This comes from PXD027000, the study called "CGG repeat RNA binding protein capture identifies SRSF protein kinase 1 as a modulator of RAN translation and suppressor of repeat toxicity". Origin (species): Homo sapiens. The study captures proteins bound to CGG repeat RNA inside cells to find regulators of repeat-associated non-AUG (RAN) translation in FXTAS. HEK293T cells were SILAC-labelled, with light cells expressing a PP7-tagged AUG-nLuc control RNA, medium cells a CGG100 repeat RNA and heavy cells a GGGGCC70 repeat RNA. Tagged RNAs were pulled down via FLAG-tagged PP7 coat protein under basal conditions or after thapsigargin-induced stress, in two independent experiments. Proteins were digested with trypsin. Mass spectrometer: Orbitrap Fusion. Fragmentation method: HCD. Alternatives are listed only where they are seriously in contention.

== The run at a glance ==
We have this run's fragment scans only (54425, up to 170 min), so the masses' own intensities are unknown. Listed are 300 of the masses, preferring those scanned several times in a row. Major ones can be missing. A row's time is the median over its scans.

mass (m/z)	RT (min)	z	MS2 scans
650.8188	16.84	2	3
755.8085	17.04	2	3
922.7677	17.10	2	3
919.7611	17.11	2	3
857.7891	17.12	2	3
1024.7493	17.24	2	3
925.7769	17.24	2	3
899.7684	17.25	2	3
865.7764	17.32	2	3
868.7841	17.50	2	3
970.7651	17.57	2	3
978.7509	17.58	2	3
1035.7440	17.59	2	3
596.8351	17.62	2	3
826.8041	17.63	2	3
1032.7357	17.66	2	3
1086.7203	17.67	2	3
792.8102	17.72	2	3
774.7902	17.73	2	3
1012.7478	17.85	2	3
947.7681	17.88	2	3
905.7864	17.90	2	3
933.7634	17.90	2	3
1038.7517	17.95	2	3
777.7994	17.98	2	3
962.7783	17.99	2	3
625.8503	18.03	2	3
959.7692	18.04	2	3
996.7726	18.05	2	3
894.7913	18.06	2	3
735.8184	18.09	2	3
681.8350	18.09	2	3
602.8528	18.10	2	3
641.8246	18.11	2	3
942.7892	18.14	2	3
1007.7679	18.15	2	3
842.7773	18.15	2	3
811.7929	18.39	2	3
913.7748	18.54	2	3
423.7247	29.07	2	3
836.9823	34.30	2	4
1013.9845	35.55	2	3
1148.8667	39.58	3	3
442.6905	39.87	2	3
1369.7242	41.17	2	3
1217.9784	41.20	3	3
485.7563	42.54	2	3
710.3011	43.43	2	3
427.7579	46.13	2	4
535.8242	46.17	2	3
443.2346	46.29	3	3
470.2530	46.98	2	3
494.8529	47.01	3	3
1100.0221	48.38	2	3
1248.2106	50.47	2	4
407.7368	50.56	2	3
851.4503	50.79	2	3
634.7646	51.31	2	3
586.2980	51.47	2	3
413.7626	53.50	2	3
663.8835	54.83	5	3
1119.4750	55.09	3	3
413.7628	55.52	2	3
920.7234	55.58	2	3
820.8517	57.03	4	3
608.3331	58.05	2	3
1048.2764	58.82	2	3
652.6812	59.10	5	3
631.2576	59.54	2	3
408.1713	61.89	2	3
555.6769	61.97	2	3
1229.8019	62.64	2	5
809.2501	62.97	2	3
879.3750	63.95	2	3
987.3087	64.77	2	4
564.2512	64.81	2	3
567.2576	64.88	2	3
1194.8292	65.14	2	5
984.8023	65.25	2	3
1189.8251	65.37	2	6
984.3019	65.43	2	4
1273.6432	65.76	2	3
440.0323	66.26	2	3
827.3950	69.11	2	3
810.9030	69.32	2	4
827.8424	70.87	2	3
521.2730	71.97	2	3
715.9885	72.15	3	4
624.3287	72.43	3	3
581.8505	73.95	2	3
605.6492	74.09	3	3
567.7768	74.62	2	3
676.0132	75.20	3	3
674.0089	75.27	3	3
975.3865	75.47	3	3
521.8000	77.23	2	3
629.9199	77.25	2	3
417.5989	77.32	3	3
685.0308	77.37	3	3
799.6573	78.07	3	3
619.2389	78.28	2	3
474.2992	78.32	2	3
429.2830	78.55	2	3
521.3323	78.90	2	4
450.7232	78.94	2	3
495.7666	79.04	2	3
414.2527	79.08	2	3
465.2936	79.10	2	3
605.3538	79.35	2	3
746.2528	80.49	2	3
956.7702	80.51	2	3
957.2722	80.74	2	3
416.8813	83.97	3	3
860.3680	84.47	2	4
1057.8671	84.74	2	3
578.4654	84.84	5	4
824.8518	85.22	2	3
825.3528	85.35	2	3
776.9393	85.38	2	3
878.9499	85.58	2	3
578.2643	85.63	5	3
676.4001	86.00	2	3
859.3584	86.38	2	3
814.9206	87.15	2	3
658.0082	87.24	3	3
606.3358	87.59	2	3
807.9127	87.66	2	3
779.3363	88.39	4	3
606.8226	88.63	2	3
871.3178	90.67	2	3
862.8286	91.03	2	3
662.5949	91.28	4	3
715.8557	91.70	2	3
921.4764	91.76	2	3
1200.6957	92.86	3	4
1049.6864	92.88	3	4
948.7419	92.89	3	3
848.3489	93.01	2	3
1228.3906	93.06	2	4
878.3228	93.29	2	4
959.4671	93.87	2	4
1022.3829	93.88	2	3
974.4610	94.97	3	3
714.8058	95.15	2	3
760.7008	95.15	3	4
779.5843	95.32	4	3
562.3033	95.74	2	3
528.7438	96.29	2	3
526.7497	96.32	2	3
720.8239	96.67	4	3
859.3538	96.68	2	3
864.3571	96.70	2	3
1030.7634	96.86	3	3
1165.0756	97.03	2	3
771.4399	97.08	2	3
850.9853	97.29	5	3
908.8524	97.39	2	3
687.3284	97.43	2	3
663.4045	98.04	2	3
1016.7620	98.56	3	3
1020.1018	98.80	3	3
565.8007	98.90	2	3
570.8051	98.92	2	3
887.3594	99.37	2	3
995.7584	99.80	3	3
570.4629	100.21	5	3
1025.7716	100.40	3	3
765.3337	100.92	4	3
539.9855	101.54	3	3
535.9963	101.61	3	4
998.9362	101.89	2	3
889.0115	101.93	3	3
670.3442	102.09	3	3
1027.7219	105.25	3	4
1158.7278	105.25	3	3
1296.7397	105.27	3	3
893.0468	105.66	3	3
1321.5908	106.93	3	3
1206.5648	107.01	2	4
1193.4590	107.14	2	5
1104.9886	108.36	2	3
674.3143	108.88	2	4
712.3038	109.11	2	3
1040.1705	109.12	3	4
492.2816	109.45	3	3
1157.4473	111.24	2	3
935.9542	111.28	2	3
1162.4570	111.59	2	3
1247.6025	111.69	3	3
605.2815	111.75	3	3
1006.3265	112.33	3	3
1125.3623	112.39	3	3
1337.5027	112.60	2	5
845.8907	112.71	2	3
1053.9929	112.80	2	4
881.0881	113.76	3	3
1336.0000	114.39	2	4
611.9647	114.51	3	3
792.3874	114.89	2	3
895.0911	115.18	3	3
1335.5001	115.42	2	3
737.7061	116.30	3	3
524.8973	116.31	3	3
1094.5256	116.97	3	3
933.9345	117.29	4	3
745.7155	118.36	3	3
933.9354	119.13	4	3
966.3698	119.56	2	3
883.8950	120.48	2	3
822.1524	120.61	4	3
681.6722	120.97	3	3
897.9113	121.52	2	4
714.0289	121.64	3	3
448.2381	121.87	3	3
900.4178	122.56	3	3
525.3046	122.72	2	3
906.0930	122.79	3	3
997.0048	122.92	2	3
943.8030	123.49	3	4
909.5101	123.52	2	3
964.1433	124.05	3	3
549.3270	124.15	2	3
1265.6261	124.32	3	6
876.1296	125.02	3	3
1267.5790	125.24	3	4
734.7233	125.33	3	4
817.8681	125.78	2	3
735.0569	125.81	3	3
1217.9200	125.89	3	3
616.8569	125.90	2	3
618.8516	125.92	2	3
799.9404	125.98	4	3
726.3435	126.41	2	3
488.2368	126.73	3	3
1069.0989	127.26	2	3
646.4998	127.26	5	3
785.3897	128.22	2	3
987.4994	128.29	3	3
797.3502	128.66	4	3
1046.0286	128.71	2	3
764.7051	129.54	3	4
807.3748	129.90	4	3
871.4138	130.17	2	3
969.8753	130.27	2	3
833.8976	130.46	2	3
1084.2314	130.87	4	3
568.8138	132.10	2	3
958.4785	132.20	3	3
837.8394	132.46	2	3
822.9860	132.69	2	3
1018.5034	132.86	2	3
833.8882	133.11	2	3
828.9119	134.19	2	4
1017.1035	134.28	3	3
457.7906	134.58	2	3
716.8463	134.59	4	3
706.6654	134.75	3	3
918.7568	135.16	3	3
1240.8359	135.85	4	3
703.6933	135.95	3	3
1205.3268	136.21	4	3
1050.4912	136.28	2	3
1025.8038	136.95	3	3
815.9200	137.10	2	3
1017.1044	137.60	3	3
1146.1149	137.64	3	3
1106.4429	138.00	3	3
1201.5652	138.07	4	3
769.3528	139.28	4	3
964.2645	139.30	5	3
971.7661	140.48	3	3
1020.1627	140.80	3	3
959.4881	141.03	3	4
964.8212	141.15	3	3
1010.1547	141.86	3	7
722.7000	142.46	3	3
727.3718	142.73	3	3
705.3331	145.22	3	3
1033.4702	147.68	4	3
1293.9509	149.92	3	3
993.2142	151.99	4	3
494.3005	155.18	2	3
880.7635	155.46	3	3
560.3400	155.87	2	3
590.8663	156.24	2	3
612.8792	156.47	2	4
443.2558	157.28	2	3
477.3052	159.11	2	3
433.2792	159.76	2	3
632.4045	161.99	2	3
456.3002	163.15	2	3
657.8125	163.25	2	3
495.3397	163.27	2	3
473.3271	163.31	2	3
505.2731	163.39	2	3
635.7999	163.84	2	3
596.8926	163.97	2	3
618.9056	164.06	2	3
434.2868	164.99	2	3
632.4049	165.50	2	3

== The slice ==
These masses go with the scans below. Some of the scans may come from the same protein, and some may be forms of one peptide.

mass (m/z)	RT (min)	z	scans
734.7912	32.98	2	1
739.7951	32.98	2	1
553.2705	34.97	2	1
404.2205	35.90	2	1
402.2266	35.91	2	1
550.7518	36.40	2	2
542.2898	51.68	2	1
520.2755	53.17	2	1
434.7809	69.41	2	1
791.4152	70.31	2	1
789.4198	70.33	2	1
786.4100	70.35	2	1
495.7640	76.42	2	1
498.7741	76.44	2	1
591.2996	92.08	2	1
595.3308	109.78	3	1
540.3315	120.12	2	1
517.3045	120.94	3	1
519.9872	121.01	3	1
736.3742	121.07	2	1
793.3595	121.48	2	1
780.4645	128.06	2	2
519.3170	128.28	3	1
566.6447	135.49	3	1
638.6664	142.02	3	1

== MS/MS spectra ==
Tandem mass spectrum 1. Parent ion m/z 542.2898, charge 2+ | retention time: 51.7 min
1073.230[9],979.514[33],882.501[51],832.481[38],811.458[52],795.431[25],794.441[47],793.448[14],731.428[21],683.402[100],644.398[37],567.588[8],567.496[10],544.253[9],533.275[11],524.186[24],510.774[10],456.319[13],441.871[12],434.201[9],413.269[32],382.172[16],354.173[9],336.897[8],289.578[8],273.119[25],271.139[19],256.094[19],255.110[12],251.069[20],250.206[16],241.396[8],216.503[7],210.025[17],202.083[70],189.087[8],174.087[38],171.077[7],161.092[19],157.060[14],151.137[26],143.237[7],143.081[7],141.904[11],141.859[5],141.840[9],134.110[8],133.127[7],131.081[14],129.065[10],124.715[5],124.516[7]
Peaks accounted for: y1 +K(+4) 151.137, y2 +V 250.206, y3 +Y 413.269, y6 +GNV 683.402, y7 +Q 811.458, y8 +A 882.501, b2 +NS 202.083, b3 +A 273.119, y1-H2O 133.127, y1-NH3 134.110, y7-NH3 794.441, b3-H2O 255.110, b3-NH3 256.094, a2 174.087, internal-GNV 271.139, internal-GNVY 434.201
Possible identities:
1. NSAQGNVYVK(+4): 0.99

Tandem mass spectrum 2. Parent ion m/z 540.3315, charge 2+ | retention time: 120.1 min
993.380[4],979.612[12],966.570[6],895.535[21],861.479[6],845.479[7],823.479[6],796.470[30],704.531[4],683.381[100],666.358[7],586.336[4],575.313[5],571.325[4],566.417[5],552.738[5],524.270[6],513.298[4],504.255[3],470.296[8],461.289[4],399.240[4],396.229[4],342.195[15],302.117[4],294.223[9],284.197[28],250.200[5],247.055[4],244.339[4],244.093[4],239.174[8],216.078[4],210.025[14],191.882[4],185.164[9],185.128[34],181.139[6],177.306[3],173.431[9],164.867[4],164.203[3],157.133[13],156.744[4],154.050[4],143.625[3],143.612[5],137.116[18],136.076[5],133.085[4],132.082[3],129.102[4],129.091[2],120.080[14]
Peaks accounted for: y1 +R(+6) 181.139, y2 +L 294.223, y4 +YE 586.336, y5 +P 683.381, y5++ 342.195, y6 +L 796.470, y7 +V 895.535, y8 +A 966.570, b2 +LA 185.128, b3 +V 284.197, y5-NH3 666.358, a2 157.133, imm. Y 136.076
Possible identities:
1. LAVLPYELR(+6): 0.99

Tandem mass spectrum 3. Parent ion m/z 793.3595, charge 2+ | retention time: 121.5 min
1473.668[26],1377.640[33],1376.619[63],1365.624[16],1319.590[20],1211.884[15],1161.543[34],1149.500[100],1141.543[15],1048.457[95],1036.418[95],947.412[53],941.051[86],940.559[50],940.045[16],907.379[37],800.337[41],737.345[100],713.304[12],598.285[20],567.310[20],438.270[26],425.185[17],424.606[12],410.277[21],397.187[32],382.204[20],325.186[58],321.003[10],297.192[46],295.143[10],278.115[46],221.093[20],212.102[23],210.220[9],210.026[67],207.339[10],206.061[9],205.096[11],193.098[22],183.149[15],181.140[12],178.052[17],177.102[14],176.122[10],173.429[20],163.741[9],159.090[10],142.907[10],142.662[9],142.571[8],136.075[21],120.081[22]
Peaks accounted for: y3 +C(cam)AK(+4) 382.204, y5 +SE 598.285, y6 +D 713.304, y7 +S 800.337, y8 +F 947.412, y9 +T 1048.457, y10 +I 1161.543, y12 +GF 1365.624, b2 +GY 221.093, b3 +G 278.115, b4 +F 425.185, a2 193.098, a4 397.187, imm. F 120.081, imm. Y 136.075
Possible identities:
1. GYGFITFSDSEC(cam)AK(+4): 0.99

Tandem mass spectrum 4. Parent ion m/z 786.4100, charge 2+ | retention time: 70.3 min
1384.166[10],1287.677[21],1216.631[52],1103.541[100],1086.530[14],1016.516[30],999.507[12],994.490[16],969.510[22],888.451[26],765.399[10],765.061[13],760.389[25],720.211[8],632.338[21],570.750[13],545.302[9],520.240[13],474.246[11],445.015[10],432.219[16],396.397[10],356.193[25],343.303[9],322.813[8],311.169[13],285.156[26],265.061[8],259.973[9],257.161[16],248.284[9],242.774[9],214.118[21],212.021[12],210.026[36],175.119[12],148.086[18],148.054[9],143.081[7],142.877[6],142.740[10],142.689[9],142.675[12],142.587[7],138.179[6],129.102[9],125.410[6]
Peaks accounted for: y1 +R 175.119, y3 +QE 432.219, y4 +L 545.302, y5 +S 632.338, y6 +Q 760.389, y7 +Q 888.451, y8 +Q 1016.516, y9 +S 1103.541, y10 +L 1216.631, y11 +A 1287.677, b2 +AA 143.081, b3 +A 214.118, b4 +A 285.156, b5 +A 356.193, y9-NH3 1086.530, a4 257.161
Possible identities:
1. AAAAALSQQQSLQER: 0.99

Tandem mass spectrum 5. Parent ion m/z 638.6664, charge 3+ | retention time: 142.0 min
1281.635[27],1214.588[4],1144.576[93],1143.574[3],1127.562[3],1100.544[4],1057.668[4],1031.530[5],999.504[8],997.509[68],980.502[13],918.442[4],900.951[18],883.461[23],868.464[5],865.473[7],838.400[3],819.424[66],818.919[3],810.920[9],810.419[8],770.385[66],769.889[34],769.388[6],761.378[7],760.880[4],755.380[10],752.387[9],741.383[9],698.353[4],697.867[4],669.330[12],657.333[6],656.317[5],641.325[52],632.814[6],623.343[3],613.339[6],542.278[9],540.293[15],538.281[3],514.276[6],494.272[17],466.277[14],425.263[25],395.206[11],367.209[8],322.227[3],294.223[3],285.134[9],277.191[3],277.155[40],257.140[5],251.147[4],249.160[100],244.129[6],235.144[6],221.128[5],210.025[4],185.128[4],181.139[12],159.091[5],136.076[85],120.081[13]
Peaks accounted for: y1 +R(+6) 181.139, y2 +L 294.223, y3 +M 425.263, y4 +D 540.293, y5 +E 669.330, y6 +T 770.385, y7 +I 883.461, y8 +N 997.509, y9 +F 1144.576, y10 +H 1281.635, y10++ 641.325, y11++ +L 697.867, y12++ +S 741.383, y13++ +G 769.889, y14++ +V 819.424, y15++ +Y 900.951, b2 +LY 277.155, b9 1031.530, b11++ +IT 623.343, y9-NH3 1127.562, y10-NH3++ 632.814, y13-H2O++ 760.880, y13-NH3++ 761.378, y14-H2O++ 810.419, y14-NH3++ 810.920, a2 249.160, internal-VGS 244.129, internal-HF-CO 257.140, internal-HF 285.134, internal-GSLH 395.206, imm. F 120.081, imm. Y 136.076
Possible identities:
1. LYVGSLHFNITEDMLR(+6): 0.99

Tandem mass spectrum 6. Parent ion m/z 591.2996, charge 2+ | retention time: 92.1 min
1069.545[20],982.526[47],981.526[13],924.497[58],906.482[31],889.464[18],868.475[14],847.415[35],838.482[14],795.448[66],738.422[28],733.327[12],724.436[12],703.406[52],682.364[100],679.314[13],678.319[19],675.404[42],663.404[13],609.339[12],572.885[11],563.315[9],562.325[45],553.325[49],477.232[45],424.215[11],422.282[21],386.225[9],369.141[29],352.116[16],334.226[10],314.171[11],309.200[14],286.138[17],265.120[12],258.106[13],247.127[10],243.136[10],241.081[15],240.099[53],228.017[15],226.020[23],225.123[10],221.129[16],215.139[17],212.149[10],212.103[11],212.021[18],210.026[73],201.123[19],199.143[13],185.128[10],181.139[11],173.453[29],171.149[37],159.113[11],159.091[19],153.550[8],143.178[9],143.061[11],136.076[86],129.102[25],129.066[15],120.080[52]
Peaks accounted for: y1 +R(+6) 181.139, y2 +Q 309.200, y3 +L 422.282, y4 +M 553.325, y5 +E 682.364, y6 +L 795.448, y7 +E 924.497, b2 +EQ 258.106, y7-H2O 906.482, b2-H2O 240.099, b2-NH3 241.081, b3-H2O 369.141
Possible identities:
1. EQELEMLQR(+6): 0.99

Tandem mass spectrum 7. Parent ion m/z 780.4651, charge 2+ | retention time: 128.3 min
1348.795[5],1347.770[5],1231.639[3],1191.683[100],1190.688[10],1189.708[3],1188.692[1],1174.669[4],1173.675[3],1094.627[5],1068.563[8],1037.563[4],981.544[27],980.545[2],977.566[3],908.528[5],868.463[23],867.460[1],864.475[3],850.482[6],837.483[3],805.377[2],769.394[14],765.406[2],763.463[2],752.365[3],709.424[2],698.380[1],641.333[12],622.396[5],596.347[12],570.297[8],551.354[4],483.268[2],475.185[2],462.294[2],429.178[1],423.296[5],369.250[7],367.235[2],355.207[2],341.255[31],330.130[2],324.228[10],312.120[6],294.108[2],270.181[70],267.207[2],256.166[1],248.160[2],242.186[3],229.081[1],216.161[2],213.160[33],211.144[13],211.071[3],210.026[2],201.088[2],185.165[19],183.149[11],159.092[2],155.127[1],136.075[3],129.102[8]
Peaks accounted for: y1 +K(+8) 155.127, y3 +AE 355.207, y4 +Q 483.268, y5 +S 570.297, y6 +A 641.333, y7 +Q 769.394, y8 +V 868.463, y9 +I 981.544, y10 +I 1094.627, y11 +P 1191.683, y11++ 596.347, y13 +GV 1347.770, b2 +VL 213.160, b3 +G 270.181, b4 +V 369.250, y7-NH3 752.365, y11-H2O 1173.675, b12-NH3 1188.692, a2 185.165, a3 242.186, a4 341.255, internal-PI-CO 183.149, internal-AE 201.088, internal-PI 211.144, internal-PII 324.228, internal-LGVP 367.235, internal-VPII 423.296, internal-PIIVQ 551.354, internal-PIIVQA 622.396, y11-H2O isotope 1174.669
Possible identities:
1. VLGVPIIVQASQAEK(+8): 0.99

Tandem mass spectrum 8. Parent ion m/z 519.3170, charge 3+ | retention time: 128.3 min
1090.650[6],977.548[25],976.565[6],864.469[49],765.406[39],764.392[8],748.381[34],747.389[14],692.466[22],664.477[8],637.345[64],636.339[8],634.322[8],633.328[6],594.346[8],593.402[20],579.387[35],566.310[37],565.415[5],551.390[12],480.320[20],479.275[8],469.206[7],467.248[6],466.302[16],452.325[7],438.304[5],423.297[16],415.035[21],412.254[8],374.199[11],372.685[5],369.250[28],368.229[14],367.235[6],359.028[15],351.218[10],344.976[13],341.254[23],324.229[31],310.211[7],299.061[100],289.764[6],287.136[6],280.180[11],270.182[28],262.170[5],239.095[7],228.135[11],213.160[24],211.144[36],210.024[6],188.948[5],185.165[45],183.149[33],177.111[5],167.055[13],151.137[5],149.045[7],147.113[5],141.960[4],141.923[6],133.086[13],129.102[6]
Against scan 7, the neutral mass is about 3.99 Da lighter. Recurring here: scan 7's b2, b3 and b4. Moved by the same mass: scan 7's y1 to 151.137, y3 to 351.218, y4 to 479.275, y5 to 566.310, y6 to 637.345.
Peaks accounted for: y1 +K(+4) 151.137, y2 +E 280.180, y3 +A 351.218, y4 +Q 479.275, y5 +S 566.310, y6 +A 637.345, y7 +Q 765.406, y8 +V 864.469, y9 +I 977.548, y10 +I 1090.650, y11++ +P 594.346, b2 +VL 213.160, b3 +G 270.182, b4 +V 369.250, b5 +P 466.302, b6 +I 579.387, b7 +I 692.466, y2-H2O 262.170, y7-H2O 747.389, y7-NH3 748.381, y7-H2O++ 374.199, a2 185.165, a4 341.254, a5 438.304, a6 551.390, a7 664.477, internal-PI-CO 183.149, internal-PI 211.144, internal-VQ 228.135, internal-QAS 287.136, internal-VPI 310.211, internal-PII 324.229, internal-LGVP 367.235, internal-IVQA 412.254, internal-VPII 423.297
Possible identities:
1. VLGVPIIVQASQAEK(+4): 0.99

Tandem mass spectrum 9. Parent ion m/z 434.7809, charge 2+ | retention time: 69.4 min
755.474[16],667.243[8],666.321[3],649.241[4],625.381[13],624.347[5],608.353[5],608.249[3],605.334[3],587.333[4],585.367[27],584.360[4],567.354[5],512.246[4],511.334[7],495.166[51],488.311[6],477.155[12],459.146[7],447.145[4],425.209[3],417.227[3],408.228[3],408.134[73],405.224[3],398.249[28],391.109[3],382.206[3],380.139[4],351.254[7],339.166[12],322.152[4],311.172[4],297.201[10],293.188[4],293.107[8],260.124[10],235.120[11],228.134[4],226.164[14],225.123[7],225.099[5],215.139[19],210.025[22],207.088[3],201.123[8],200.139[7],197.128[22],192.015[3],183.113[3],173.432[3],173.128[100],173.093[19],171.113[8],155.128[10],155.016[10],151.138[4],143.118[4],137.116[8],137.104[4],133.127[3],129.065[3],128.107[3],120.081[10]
Peaks accounted for: y1 +K(+4) 151.138, y3 +SI 351.254, y4 +H 488.311, y5 +P 585.367, y5++ 293.188, y7 +GL 755.474, b2 +IG 171.113, b6 605.334, y1-H2O 133.127, y5-H2O 567.354, b6-H2O 587.333, a2 143.118
Possible identities:
1. IGLPHSIK(+4): 0.90

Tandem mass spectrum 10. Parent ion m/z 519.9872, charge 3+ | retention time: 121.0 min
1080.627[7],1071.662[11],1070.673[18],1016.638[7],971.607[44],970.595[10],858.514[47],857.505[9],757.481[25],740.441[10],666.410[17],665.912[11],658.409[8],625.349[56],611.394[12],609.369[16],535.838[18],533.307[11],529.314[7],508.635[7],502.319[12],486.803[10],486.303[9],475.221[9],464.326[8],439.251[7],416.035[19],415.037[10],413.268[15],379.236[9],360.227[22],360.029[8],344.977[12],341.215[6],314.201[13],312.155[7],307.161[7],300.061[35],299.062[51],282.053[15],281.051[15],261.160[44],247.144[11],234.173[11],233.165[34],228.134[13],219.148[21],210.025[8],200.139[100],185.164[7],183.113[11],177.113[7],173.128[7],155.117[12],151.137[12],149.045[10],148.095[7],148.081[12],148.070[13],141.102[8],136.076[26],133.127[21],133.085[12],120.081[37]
Peaks accounted for: y1 +K(+4) 151.137, y2 +Y 314.201, y3 +V 413.268, y5 +PD 625.349, y6++ +K(+4) 379.236, y7 +T 858.514, y8 +I 971.607, y8++ 486.303, y9 +V 1070.673, y9++ 535.838, y10++ +F 609.369, y11++ +L 665.912, b2 +NI 228.134, b3 +L 341.215, y1-H2O 133.127, y6-NH3 740.441, a2 200.139, internal-FV-CO 219.148, internal-LF-CO 233.165, internal-TK(+4) 234.173, internal-FV 247.144, internal-LF 261.160, internal-PDV 312.155, internal-LFV 360.227, internal-PDVY 475.221, imm. F 120.081, imm. Y 136.076, y8++ isotope 486.803, y11++ isotope 666.410
Possible identities:
1. NILFVITK(+4)PDVYK(+4): 0.99

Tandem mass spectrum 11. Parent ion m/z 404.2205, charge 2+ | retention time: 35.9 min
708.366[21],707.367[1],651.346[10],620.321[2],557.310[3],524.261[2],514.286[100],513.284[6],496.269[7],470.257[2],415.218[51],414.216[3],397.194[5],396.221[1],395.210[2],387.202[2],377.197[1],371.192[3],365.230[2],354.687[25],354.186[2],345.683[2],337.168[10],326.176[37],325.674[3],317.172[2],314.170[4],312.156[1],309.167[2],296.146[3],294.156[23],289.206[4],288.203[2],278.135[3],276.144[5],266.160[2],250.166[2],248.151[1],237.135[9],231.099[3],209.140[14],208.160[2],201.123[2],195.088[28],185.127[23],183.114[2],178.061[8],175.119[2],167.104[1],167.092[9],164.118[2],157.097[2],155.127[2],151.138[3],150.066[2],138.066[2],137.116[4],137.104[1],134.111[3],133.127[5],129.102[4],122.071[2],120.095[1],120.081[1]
Peaks accounted for: y1 +R(+10) 185.127, y2 +E 314.170, y3 +T 415.218, y4 +V 514.286, y5 +H 651.346, y5++ 326.176, y6 +G 708.366, y6++ 354.687, b2 +VG 157.097, b3 +H 294.156, y5-H2O++ 317.172, y6-H2O++ 345.683, b3-H2O 276.144, a2 129.102, a3 266.160, internal-GH-CO 167.092, internal-VT-H2O 183.114, internal-GH 195.088, internal-VT 201.123, internal-HV-CO 209.140, internal-TE 231.099, internal-HV 237.135
Possible identities:
1. VGHVTER(+10): 0.99

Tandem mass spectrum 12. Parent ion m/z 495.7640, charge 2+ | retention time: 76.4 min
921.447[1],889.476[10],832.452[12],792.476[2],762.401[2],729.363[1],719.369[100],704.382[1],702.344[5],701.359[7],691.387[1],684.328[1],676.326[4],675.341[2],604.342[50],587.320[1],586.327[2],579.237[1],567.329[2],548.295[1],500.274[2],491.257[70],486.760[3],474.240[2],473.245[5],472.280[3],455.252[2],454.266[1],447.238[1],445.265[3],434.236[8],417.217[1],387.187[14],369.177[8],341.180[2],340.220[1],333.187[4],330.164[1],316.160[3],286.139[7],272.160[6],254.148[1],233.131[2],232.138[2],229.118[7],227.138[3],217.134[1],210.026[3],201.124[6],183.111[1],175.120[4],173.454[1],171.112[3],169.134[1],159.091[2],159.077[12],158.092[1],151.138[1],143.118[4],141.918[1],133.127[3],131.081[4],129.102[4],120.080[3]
Peaks accounted for: y1 +R 175.120, y2 +G 232.138, y3 +T 333.187, y4 +T 434.236, y5 +G 491.257, y6 +L 604.342, y7 +D 719.369, y8 +I 832.452, y9 +G 889.476, b2 +TG 159.077, b3 +I 272.160, b4 +D 387.187, b5 +L 500.274, y1-NH3 158.092, y3-NH3 316.160, y5-H2O 473.245, y6-H2O 586.327, y6-NH3 587.320, y7-H2O 701.359, y7-NH3 702.344, b3-H2O 254.148, b4-H2O 369.177, a2 131.081, a5 472.280, precursor-H2O++ 486.760, internal-GI-CO 143.118, internal-GI 171.112, internal-ID-CO 201.124, internal-ID 229.118, internal-GID 286.139
Possible identities:
1. TGIDLGTTGR: 0.99

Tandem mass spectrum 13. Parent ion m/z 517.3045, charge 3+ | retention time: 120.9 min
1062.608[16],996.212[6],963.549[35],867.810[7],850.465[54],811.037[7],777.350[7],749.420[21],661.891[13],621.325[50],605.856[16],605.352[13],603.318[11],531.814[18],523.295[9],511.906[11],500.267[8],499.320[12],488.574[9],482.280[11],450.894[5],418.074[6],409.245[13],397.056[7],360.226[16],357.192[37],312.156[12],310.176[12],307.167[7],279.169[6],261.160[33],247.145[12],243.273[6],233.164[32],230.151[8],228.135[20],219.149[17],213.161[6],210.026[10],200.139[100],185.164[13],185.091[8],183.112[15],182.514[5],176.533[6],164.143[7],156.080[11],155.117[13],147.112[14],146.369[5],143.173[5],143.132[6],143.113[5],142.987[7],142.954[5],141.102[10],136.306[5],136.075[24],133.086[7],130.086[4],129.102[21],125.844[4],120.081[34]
Relative to scan 10, the neutral mass is about 8.05 Da lighter. Recurring here: that scan's b2. Shifted by that mass, divided by the ion's charge: scan 10's y7 to 850.465, y8 to 963.549, y8++ to 482.280, y9++ to 531.814, y10++ to 605.352.
Peaks accounted for: y1 +K 147.112, y2 +Y 310.176, y3 +V 409.245, y5 +PD 621.325, y6 +K 749.420, y7 +T 850.465, y8 +I 963.549, y8++ 482.280, y9++ +V 531.814, y10++ +F 605.352, y11++ +L 661.891, b2 +NI 228.135, y1-H2O 129.102, y1-NH3 130.086, y5-H2O 603.318, y9-NH3++ 523.295, a2 200.139, internal-VI-CO 185.164, internal-VI 213.161, internal-FV-CO 219.149, internal-TK 230.151, internal-LF-CO 233.164, internal-FV 247.145, internal-LF 261.160, internal-PDV 312.156, internal-LFV 360.226, imm. F 120.081, imm. Y 136.075, y10++ isotope 605.856
Possible identities:
1. NILFVITKPDVYK: 0.99

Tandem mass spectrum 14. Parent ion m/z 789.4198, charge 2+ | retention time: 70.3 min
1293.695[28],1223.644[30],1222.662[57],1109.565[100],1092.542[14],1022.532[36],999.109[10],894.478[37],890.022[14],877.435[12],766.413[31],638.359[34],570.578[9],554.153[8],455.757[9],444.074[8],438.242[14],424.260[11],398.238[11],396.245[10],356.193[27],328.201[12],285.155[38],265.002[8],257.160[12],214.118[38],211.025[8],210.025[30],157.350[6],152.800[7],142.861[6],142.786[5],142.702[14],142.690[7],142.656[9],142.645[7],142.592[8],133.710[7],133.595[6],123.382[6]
Relative to scan 4, the neutral mass is about 6.02 Da heavier. Shared peaks include that scan's b3, b4 and b5. Shifted by that mass: scan 4's y3 to 438.242, y5 to 638.359, y6 to 766.413, y7 to 894.478, y8 to 1022.532.
Peaks accounted for: y3 +QER(+6) 438.242, y5 +SL 638.359, y6 +Q 766.413, y7 +Q 894.478, y8 +Q 1022.532, y9 +S 1109.565, y10 +L 1222.662, y11 +A 1293.695, b3 +AAA 214.118, b4 +A 285.155, b5 +A 356.193, y7-NH3 877.435, y9-NH3 1092.542, a4 257.160
Possible identities:
1. AAAAALSQQQSLQER(+6): 0.99

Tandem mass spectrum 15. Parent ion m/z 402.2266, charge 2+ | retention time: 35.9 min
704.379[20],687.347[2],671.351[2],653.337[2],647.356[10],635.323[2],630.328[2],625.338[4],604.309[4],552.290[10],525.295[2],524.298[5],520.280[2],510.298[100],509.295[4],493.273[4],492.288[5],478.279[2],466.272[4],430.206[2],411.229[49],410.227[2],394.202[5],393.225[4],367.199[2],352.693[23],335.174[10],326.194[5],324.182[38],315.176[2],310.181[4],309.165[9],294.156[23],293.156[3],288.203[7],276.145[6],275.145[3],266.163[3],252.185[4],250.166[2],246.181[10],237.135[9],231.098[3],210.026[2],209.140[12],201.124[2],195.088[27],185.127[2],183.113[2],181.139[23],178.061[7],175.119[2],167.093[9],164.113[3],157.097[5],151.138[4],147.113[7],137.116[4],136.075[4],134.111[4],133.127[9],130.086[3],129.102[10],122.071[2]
Relative to scan 11, this peptide measures about 3.99 Da lighter. Recurring here: that scan's b2 and b3. Shifted by that mass: that scan's y1 to 181.139, y2 to 310.181, y3 to 411.229, y4 to 510.298, y5 to 647.356.
Peaks accounted for: y1 +R(+6) 181.139, y2 +E 310.181, y3 +T 411.229, y4 +V 510.298, y5 +H 647.356, y5++ 324.182, y6 +G 704.379, y6++ 352.693, b2 +VG 157.097, b3 +H 294.156, b4 +V 393.225, y1-NH3 164.113, y2-NH3 293.156, y3-NH3 394.202, y4-H2O 492.288, y4-NH3 493.273, y5-NH3 630.328, y5-H2O++ 315.176, y6-NH3 687.347, b3-H2O 276.145, a2 129.102, a3 266.163, internal-GH-CO 167.093, internal-VT-H2O 183.113, internal-GH 195.088, internal-VT 201.124, internal-HV-CO 209.140, internal-TE 231.098, internal-HV 237.135
Possible identities:
1. VGHVTER(+6): 0.99

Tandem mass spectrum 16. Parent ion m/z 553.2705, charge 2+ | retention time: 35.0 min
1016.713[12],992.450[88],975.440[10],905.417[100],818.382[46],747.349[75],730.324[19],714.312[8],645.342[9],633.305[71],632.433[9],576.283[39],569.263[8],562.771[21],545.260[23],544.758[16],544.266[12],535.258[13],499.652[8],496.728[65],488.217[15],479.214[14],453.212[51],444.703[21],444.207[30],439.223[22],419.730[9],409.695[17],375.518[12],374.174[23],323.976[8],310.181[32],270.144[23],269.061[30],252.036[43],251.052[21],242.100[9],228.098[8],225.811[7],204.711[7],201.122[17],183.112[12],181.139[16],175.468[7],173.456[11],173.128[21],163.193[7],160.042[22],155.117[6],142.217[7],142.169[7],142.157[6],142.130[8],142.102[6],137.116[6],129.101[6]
Peaks accounted for: y1 +R(+6) 181.139, y2 +E 310.181, y3 +E 439.223, y4 +H 576.283, y5 +G 633.305, y6 +N 747.349, y6++ 374.174, y7 +A 818.382, y7++ 409.695, y8 +S 905.417, y8++ 453.212, y9 +S 992.450, y9++ 496.728, b2 +LS 201.122, y6-NH3 730.324, y8-H2O++ 444.207, y8-NH3++ 444.703, y9-NH3++ 488.217, b2-H2O 183.112, b3-H2O 270.144, a2 173.128, precursor-H2O++ 544.266, precursor-NH3++ 544.758
Possible identities:
1. LSSANGHEER(+6): 0.99

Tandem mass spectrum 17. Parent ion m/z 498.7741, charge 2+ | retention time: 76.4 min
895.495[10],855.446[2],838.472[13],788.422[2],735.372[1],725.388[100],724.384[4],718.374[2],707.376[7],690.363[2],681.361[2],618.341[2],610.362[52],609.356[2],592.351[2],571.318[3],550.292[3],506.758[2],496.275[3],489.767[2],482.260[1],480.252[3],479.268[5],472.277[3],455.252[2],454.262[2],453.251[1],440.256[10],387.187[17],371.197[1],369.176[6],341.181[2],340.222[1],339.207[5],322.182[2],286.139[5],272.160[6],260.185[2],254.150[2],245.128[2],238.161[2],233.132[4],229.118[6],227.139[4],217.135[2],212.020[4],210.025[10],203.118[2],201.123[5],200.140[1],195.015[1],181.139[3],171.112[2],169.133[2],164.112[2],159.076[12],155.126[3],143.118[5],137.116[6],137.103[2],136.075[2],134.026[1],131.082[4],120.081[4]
Compared with scan 12, this peptide measures about 6.02 Da heavier. Recurring here: scan 12's b2, b3 and b4. Shifted by that mass: scan 12's y1 to 181.139, y2 to 238.161, y3 to 339.207, y4 to 440.256, y6 to 610.362.
Peaks accounted for: y1 +R(+6) 181.139, y2 +G 238.161, y3 +T 339.207, y4 +T 440.256, y6 +LG 610.362, y7 +D 725.388, y8 +I 838.472, y9 +G 895.495, b2 +TG 159.076, b3 +I 272.160, b4 +D 387.187, y1-NH3 164.112, y3-NH3 322.182, y5-H2O 479.268, y5-NH3 480.252, y6-H2O 592.351, y7-H2O 707.376, b3-H2O 254.150, b4-H2O 369.176, b5-H2O 482.260, a2 131.082, precursor-H2O++ 489.767, internal-GI-CO 143.118, internal-GI 171.112, internal-ID-CO 201.123, internal-ID 229.118, internal-GID 286.139
Possible identities:
1. TGIDLGTTGR(+6): 0.99

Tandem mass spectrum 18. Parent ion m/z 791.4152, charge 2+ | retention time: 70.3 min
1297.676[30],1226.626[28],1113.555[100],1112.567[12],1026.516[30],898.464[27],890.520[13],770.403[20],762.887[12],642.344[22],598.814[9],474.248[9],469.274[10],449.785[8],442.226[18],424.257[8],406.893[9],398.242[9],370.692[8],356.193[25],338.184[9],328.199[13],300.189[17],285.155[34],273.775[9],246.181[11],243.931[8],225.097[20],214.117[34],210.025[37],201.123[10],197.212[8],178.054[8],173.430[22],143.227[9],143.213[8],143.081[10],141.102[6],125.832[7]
Against scan 4, the neutral mass is about 10.01 Da heavier. The peaks in common include that scan's b2, b3, b4 and b5. Shifted by that mass: scan 4's y3 to 442.226, y5 to 642.344, y6 to 770.403, y7 to 898.464, y8 to 1026.516.
Peaks accounted for: y3 +QER(+10) 442.226, y5 +SL 642.344, y6 +Q 770.403, y7 +Q 898.464, y8 +Q 1026.516, y9 +S 1113.555, y10 +L 1226.626, y11 +A 1297.676, b2 +AA 143.081, b3 +A 214.117, b4 +A 285.155, b5 +A 356.193, b6 +L 469.274, b5-H2O 338.184, a5 328.199, internal-LS 201.123
Possible identities:
1. AAAAALSQQQSLQER(+10): 0.99

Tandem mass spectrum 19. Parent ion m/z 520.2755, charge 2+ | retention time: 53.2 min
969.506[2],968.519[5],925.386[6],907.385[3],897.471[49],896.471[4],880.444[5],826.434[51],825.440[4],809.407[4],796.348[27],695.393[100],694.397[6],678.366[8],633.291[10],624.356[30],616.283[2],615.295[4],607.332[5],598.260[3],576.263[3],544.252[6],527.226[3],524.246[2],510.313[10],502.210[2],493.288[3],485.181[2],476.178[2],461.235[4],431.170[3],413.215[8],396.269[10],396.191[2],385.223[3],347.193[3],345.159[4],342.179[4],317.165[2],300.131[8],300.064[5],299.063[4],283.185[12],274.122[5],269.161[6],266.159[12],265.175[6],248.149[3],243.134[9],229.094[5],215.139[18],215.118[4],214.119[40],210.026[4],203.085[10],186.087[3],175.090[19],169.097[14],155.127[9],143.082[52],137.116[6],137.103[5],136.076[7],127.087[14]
Peaks accounted for: y1 +K(+8) 155.127, y2 +Q 283.185, y3 +L 396.269, y4 +N 510.313, y5 +N 624.356, y6 +A 695.393, y7 +M 826.434, y8 +A 897.471, b2 +AA 143.082, b3 +A 214.119, b4 +M 345.159, y1-H2O 137.116, y2-H2O 265.175, y2-NH3 266.159, y4-NH3 493.288, y5-NH3 607.332, y6-NH3 678.366, y7-NH3 809.407, y8-NH3 880.444, a4 317.165, internal-AM-CO 175.090, internal-AN 186.087, internal-AM 203.085, internal-NN 229.094, internal-AAM 274.122, internal-ANN 300.131, internal-NNL 342.179, internal-ANNL 413.215, internal-MANN 431.170
Possible identities:
1. AAAMANNLQK(+8): 0.99

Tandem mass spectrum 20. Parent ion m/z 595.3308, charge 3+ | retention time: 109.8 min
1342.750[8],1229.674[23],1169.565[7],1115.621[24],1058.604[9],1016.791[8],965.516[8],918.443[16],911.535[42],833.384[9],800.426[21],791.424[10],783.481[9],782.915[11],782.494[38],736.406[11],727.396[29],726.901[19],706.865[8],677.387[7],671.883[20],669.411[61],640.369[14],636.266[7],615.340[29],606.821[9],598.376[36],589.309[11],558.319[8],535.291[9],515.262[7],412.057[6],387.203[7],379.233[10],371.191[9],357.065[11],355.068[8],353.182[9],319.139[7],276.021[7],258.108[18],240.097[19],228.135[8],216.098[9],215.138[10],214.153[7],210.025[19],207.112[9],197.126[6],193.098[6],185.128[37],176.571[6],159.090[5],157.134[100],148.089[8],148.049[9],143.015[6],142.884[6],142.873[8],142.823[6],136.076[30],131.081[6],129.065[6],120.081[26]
Peaks accounted for: y3 +PMK(+4) 379.233, y5 +GR(+6) 598.376, y6 +A 669.411, y7 +L 782.494, y8 +E 911.535, y9 +F 1058.604, y10 +G 1115.621, y10++ 558.319, y11 +N 1229.674, y11++ 615.340, y12 +L 1342.750, y12++ 671.883, y14++ +EQ 800.426, b2 +AL 185.128, y11-NH3++ 606.821, y13-H2O++ 726.901, y13-NH3++ 727.396, y14-H2O++ 791.424, b11-NH3 1169.565, a2 157.134, internal-AG 129.065, internal-LN 228.135, internal-EQ-H2O 240.097, internal-EQ 258.108, internal-NGF 319.139, internal-LEQ-H2O 353.182, internal-LEQ 371.191, imm. F 120.081
Possible identities:
1. ALEQLNGFELAGR(+6)PMK(+4): 0.99

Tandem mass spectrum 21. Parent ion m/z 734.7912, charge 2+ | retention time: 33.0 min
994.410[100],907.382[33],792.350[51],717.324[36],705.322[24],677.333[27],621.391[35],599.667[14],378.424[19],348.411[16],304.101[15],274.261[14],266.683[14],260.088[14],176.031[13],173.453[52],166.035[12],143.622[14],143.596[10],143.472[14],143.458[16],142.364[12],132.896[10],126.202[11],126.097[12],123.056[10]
Peaks accounted for: y6 705.322, y7 +S 792.350, y8 +D 907.382, y9 +S 994.410, b3 +DGS 260.088
Possible identities:
1. DGSSQSDSGEEQSR: 0.90

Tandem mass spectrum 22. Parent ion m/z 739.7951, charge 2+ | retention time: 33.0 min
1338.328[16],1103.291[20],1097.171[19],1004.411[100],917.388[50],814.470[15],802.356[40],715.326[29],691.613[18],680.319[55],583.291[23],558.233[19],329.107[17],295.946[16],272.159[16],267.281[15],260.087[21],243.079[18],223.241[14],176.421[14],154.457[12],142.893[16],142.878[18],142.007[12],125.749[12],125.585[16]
Compared with scan 21, the neutral mass is about 10.01 Da heavier. Shared peaks include that scan's b3. Moved by the same mass: scan 21's y6 to 715.326, y7 to 802.356, y8 to 917.388, y9 to 1004.411.
Peaks accounted for: y2 +SR(+10) 272.159, y6 715.326, y7 +S 802.356, y8 +D 917.388, y9 +S 1004.411, b3 +DGS 260.087, y10-NH3++ 558.233, b4-H2O 329.107
Possible identities:
1. DGSSQSDSGEEQSR(+10): 0.90

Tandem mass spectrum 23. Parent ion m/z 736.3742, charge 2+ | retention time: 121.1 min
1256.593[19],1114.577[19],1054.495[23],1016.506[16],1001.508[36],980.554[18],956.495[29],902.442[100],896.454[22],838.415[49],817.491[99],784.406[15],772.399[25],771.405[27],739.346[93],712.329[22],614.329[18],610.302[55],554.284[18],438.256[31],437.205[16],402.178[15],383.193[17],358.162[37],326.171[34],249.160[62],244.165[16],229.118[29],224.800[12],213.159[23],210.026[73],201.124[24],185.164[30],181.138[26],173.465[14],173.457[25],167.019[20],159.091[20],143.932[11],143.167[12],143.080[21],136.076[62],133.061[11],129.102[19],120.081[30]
Peaks accounted for: y7 771.405, y8 +M 902.442, y9 +V 1001.508, b2 +DI 229.118, b3 +E 358.162, a2 201.124
Possible identities:
1. DIELVMSQANVSR(+10): 0.85

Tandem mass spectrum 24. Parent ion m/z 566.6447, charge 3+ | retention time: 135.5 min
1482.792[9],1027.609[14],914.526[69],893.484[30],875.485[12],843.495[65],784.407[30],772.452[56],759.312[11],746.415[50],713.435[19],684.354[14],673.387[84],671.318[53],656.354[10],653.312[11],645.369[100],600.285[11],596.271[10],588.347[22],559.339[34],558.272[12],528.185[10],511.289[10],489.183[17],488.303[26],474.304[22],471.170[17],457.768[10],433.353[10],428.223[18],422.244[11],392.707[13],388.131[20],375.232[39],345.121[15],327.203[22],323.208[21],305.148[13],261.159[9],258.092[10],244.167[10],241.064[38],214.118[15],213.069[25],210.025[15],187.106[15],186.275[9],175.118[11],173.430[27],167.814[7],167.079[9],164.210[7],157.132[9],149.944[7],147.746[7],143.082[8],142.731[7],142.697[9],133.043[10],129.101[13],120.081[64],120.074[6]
Peaks accounted for: y4 488.303, y5 +A 559.339, y6 +N 673.387, y7 +V 772.452, y8 +A 843.495, y8++ 422.244, y9 +A 914.526, y9++ 457.768, y10 +I 1027.609, b2 +C(cam)P 258.092, b3 +S 345.121, b6 +IAA 600.285, b7 +A 671.318, b8 +I 784.407, y6-NH3 656.354, b7-H2O 653.312, a1 133.043, internal-AAA 214.118, internal-IAAA 327.203, internal-PSIAAA 511.289
Possible identities:
1. C(cam)PSIAAAIAAVNALHGR(+6): 0.98

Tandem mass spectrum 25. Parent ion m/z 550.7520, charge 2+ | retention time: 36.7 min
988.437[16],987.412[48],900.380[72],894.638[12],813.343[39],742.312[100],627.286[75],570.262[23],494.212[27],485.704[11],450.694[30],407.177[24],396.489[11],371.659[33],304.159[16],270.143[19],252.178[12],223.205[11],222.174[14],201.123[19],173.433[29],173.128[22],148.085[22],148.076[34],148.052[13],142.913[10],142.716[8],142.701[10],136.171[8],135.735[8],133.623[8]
Against scan 16, this peptide measures about 5.04 Da lighter. Recurring here: that scan's b2. Shifted by that mass, divided by the ion's charge: that scan's y6 to 742.312, y6++ to 371.659, y7 to 813.343, y7++ to 407.177, y8 to 900.380.
Peaks accounted for: y2 +ER 304.159, y4 +HE 570.262, y5 +G 627.286, y6 +N(deam) 742.312, y6++ 371.659, y7 +A 813.343, y7++ 407.177, y8 +S 900.380, y8++ 450.694, y9 +S 987.412, y9++ 494.212, b2 +LS 201.123, b3-H2O 270.143, a2 173.128
Possible identities:
1. LSSAN(deam)GHEER: 0.99

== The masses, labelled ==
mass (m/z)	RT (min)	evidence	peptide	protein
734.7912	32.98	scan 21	DGSSQSDSGEEQSR	CACTIN
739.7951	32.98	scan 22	DGSSQSDSGEEQSR(+10)	CACTIN
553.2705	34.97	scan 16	LSSANGHEER(+6)	RBM39
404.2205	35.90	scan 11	VGHVTER(+10)	RBM39 (or a close relative)
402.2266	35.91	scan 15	VGHVTER(+6)	RBM39 (or a close relative)
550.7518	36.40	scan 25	LSSAN(deam)GHEER	RBM39
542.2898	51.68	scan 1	NSAQGNVYVK(+4)	RBM39
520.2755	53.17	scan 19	AAAMANNLQK(+8)	RBM39
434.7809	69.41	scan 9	IGLPHSIK(+4)	RBM39
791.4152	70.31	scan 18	AAAAALSQQQSLQER(+10)	CACTIN
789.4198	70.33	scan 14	AAAAALSQQQSLQER(+6)	CACTIN
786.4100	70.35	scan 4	AAAAALSQQQSLQER	CACTIN
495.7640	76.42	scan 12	TGIDLGTTGR	RBM39
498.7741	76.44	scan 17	TGIDLGTTGR(+6)	RBM39
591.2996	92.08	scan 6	EQELEMLQR(+6)	CACTIN
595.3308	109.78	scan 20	ALEQLNGFELAGR(+6)PMK(+4)	RBM39
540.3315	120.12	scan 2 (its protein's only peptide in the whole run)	LAVLPYELR(+6)	NOB1 (rests on one peptide)
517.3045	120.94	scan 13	NILFVITKPDVYK	NACA (or a close relative)
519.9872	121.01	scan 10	NILFVITK(+4)PDVYK(+4)	NACA (or a close relative)
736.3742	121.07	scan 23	DIELVMSQANVSR(+10)	NACA
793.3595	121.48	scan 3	GYGFITFSDSEC(cam)AK(+4)	RBM39
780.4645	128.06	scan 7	VLGVPIIVQASQAEK(+8)	RBM39
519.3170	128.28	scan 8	VLGVPIIVQASQAEK(+4)	RBM39
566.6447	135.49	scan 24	C(cam)PSIAAAIAAVNALHGR(+6)	RBM39
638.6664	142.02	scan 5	LYVGSLHFNITEDMLR(+6)	RBM39 (or a close relative)

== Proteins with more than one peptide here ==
- Scans 1, 3, 5, 7, 8, 9, 11, 12, 15, 16, 17, 19, 20, 24 and 25: 11 peptides of RNA-binding protein 39 (RBM39, Q14498). These scans cover residues 22-31, 112-119, 218-232, 235-244, 252-267, 292-305, 307-329, 347-356 and 468-494 of its 530 residues. 2 of the peptides could also come from a close relative.
- Scans 4, 6, 14, 18, 21 and 22: 3 peptides of Splicing factor Cactin (CACTIN, Q8WUQ7). These scans cover residues 83-96, 129-143 and 262-270 of its 758 residues.
- Scans 10, 13 and 23: 2 peptides of Nascent polypeptide-associated complex subunit alpha (NACA, Q13765). These scans cover residues 101-113 and 180-192 of its 215 residues. 1 of the peptides could also come from a close relative.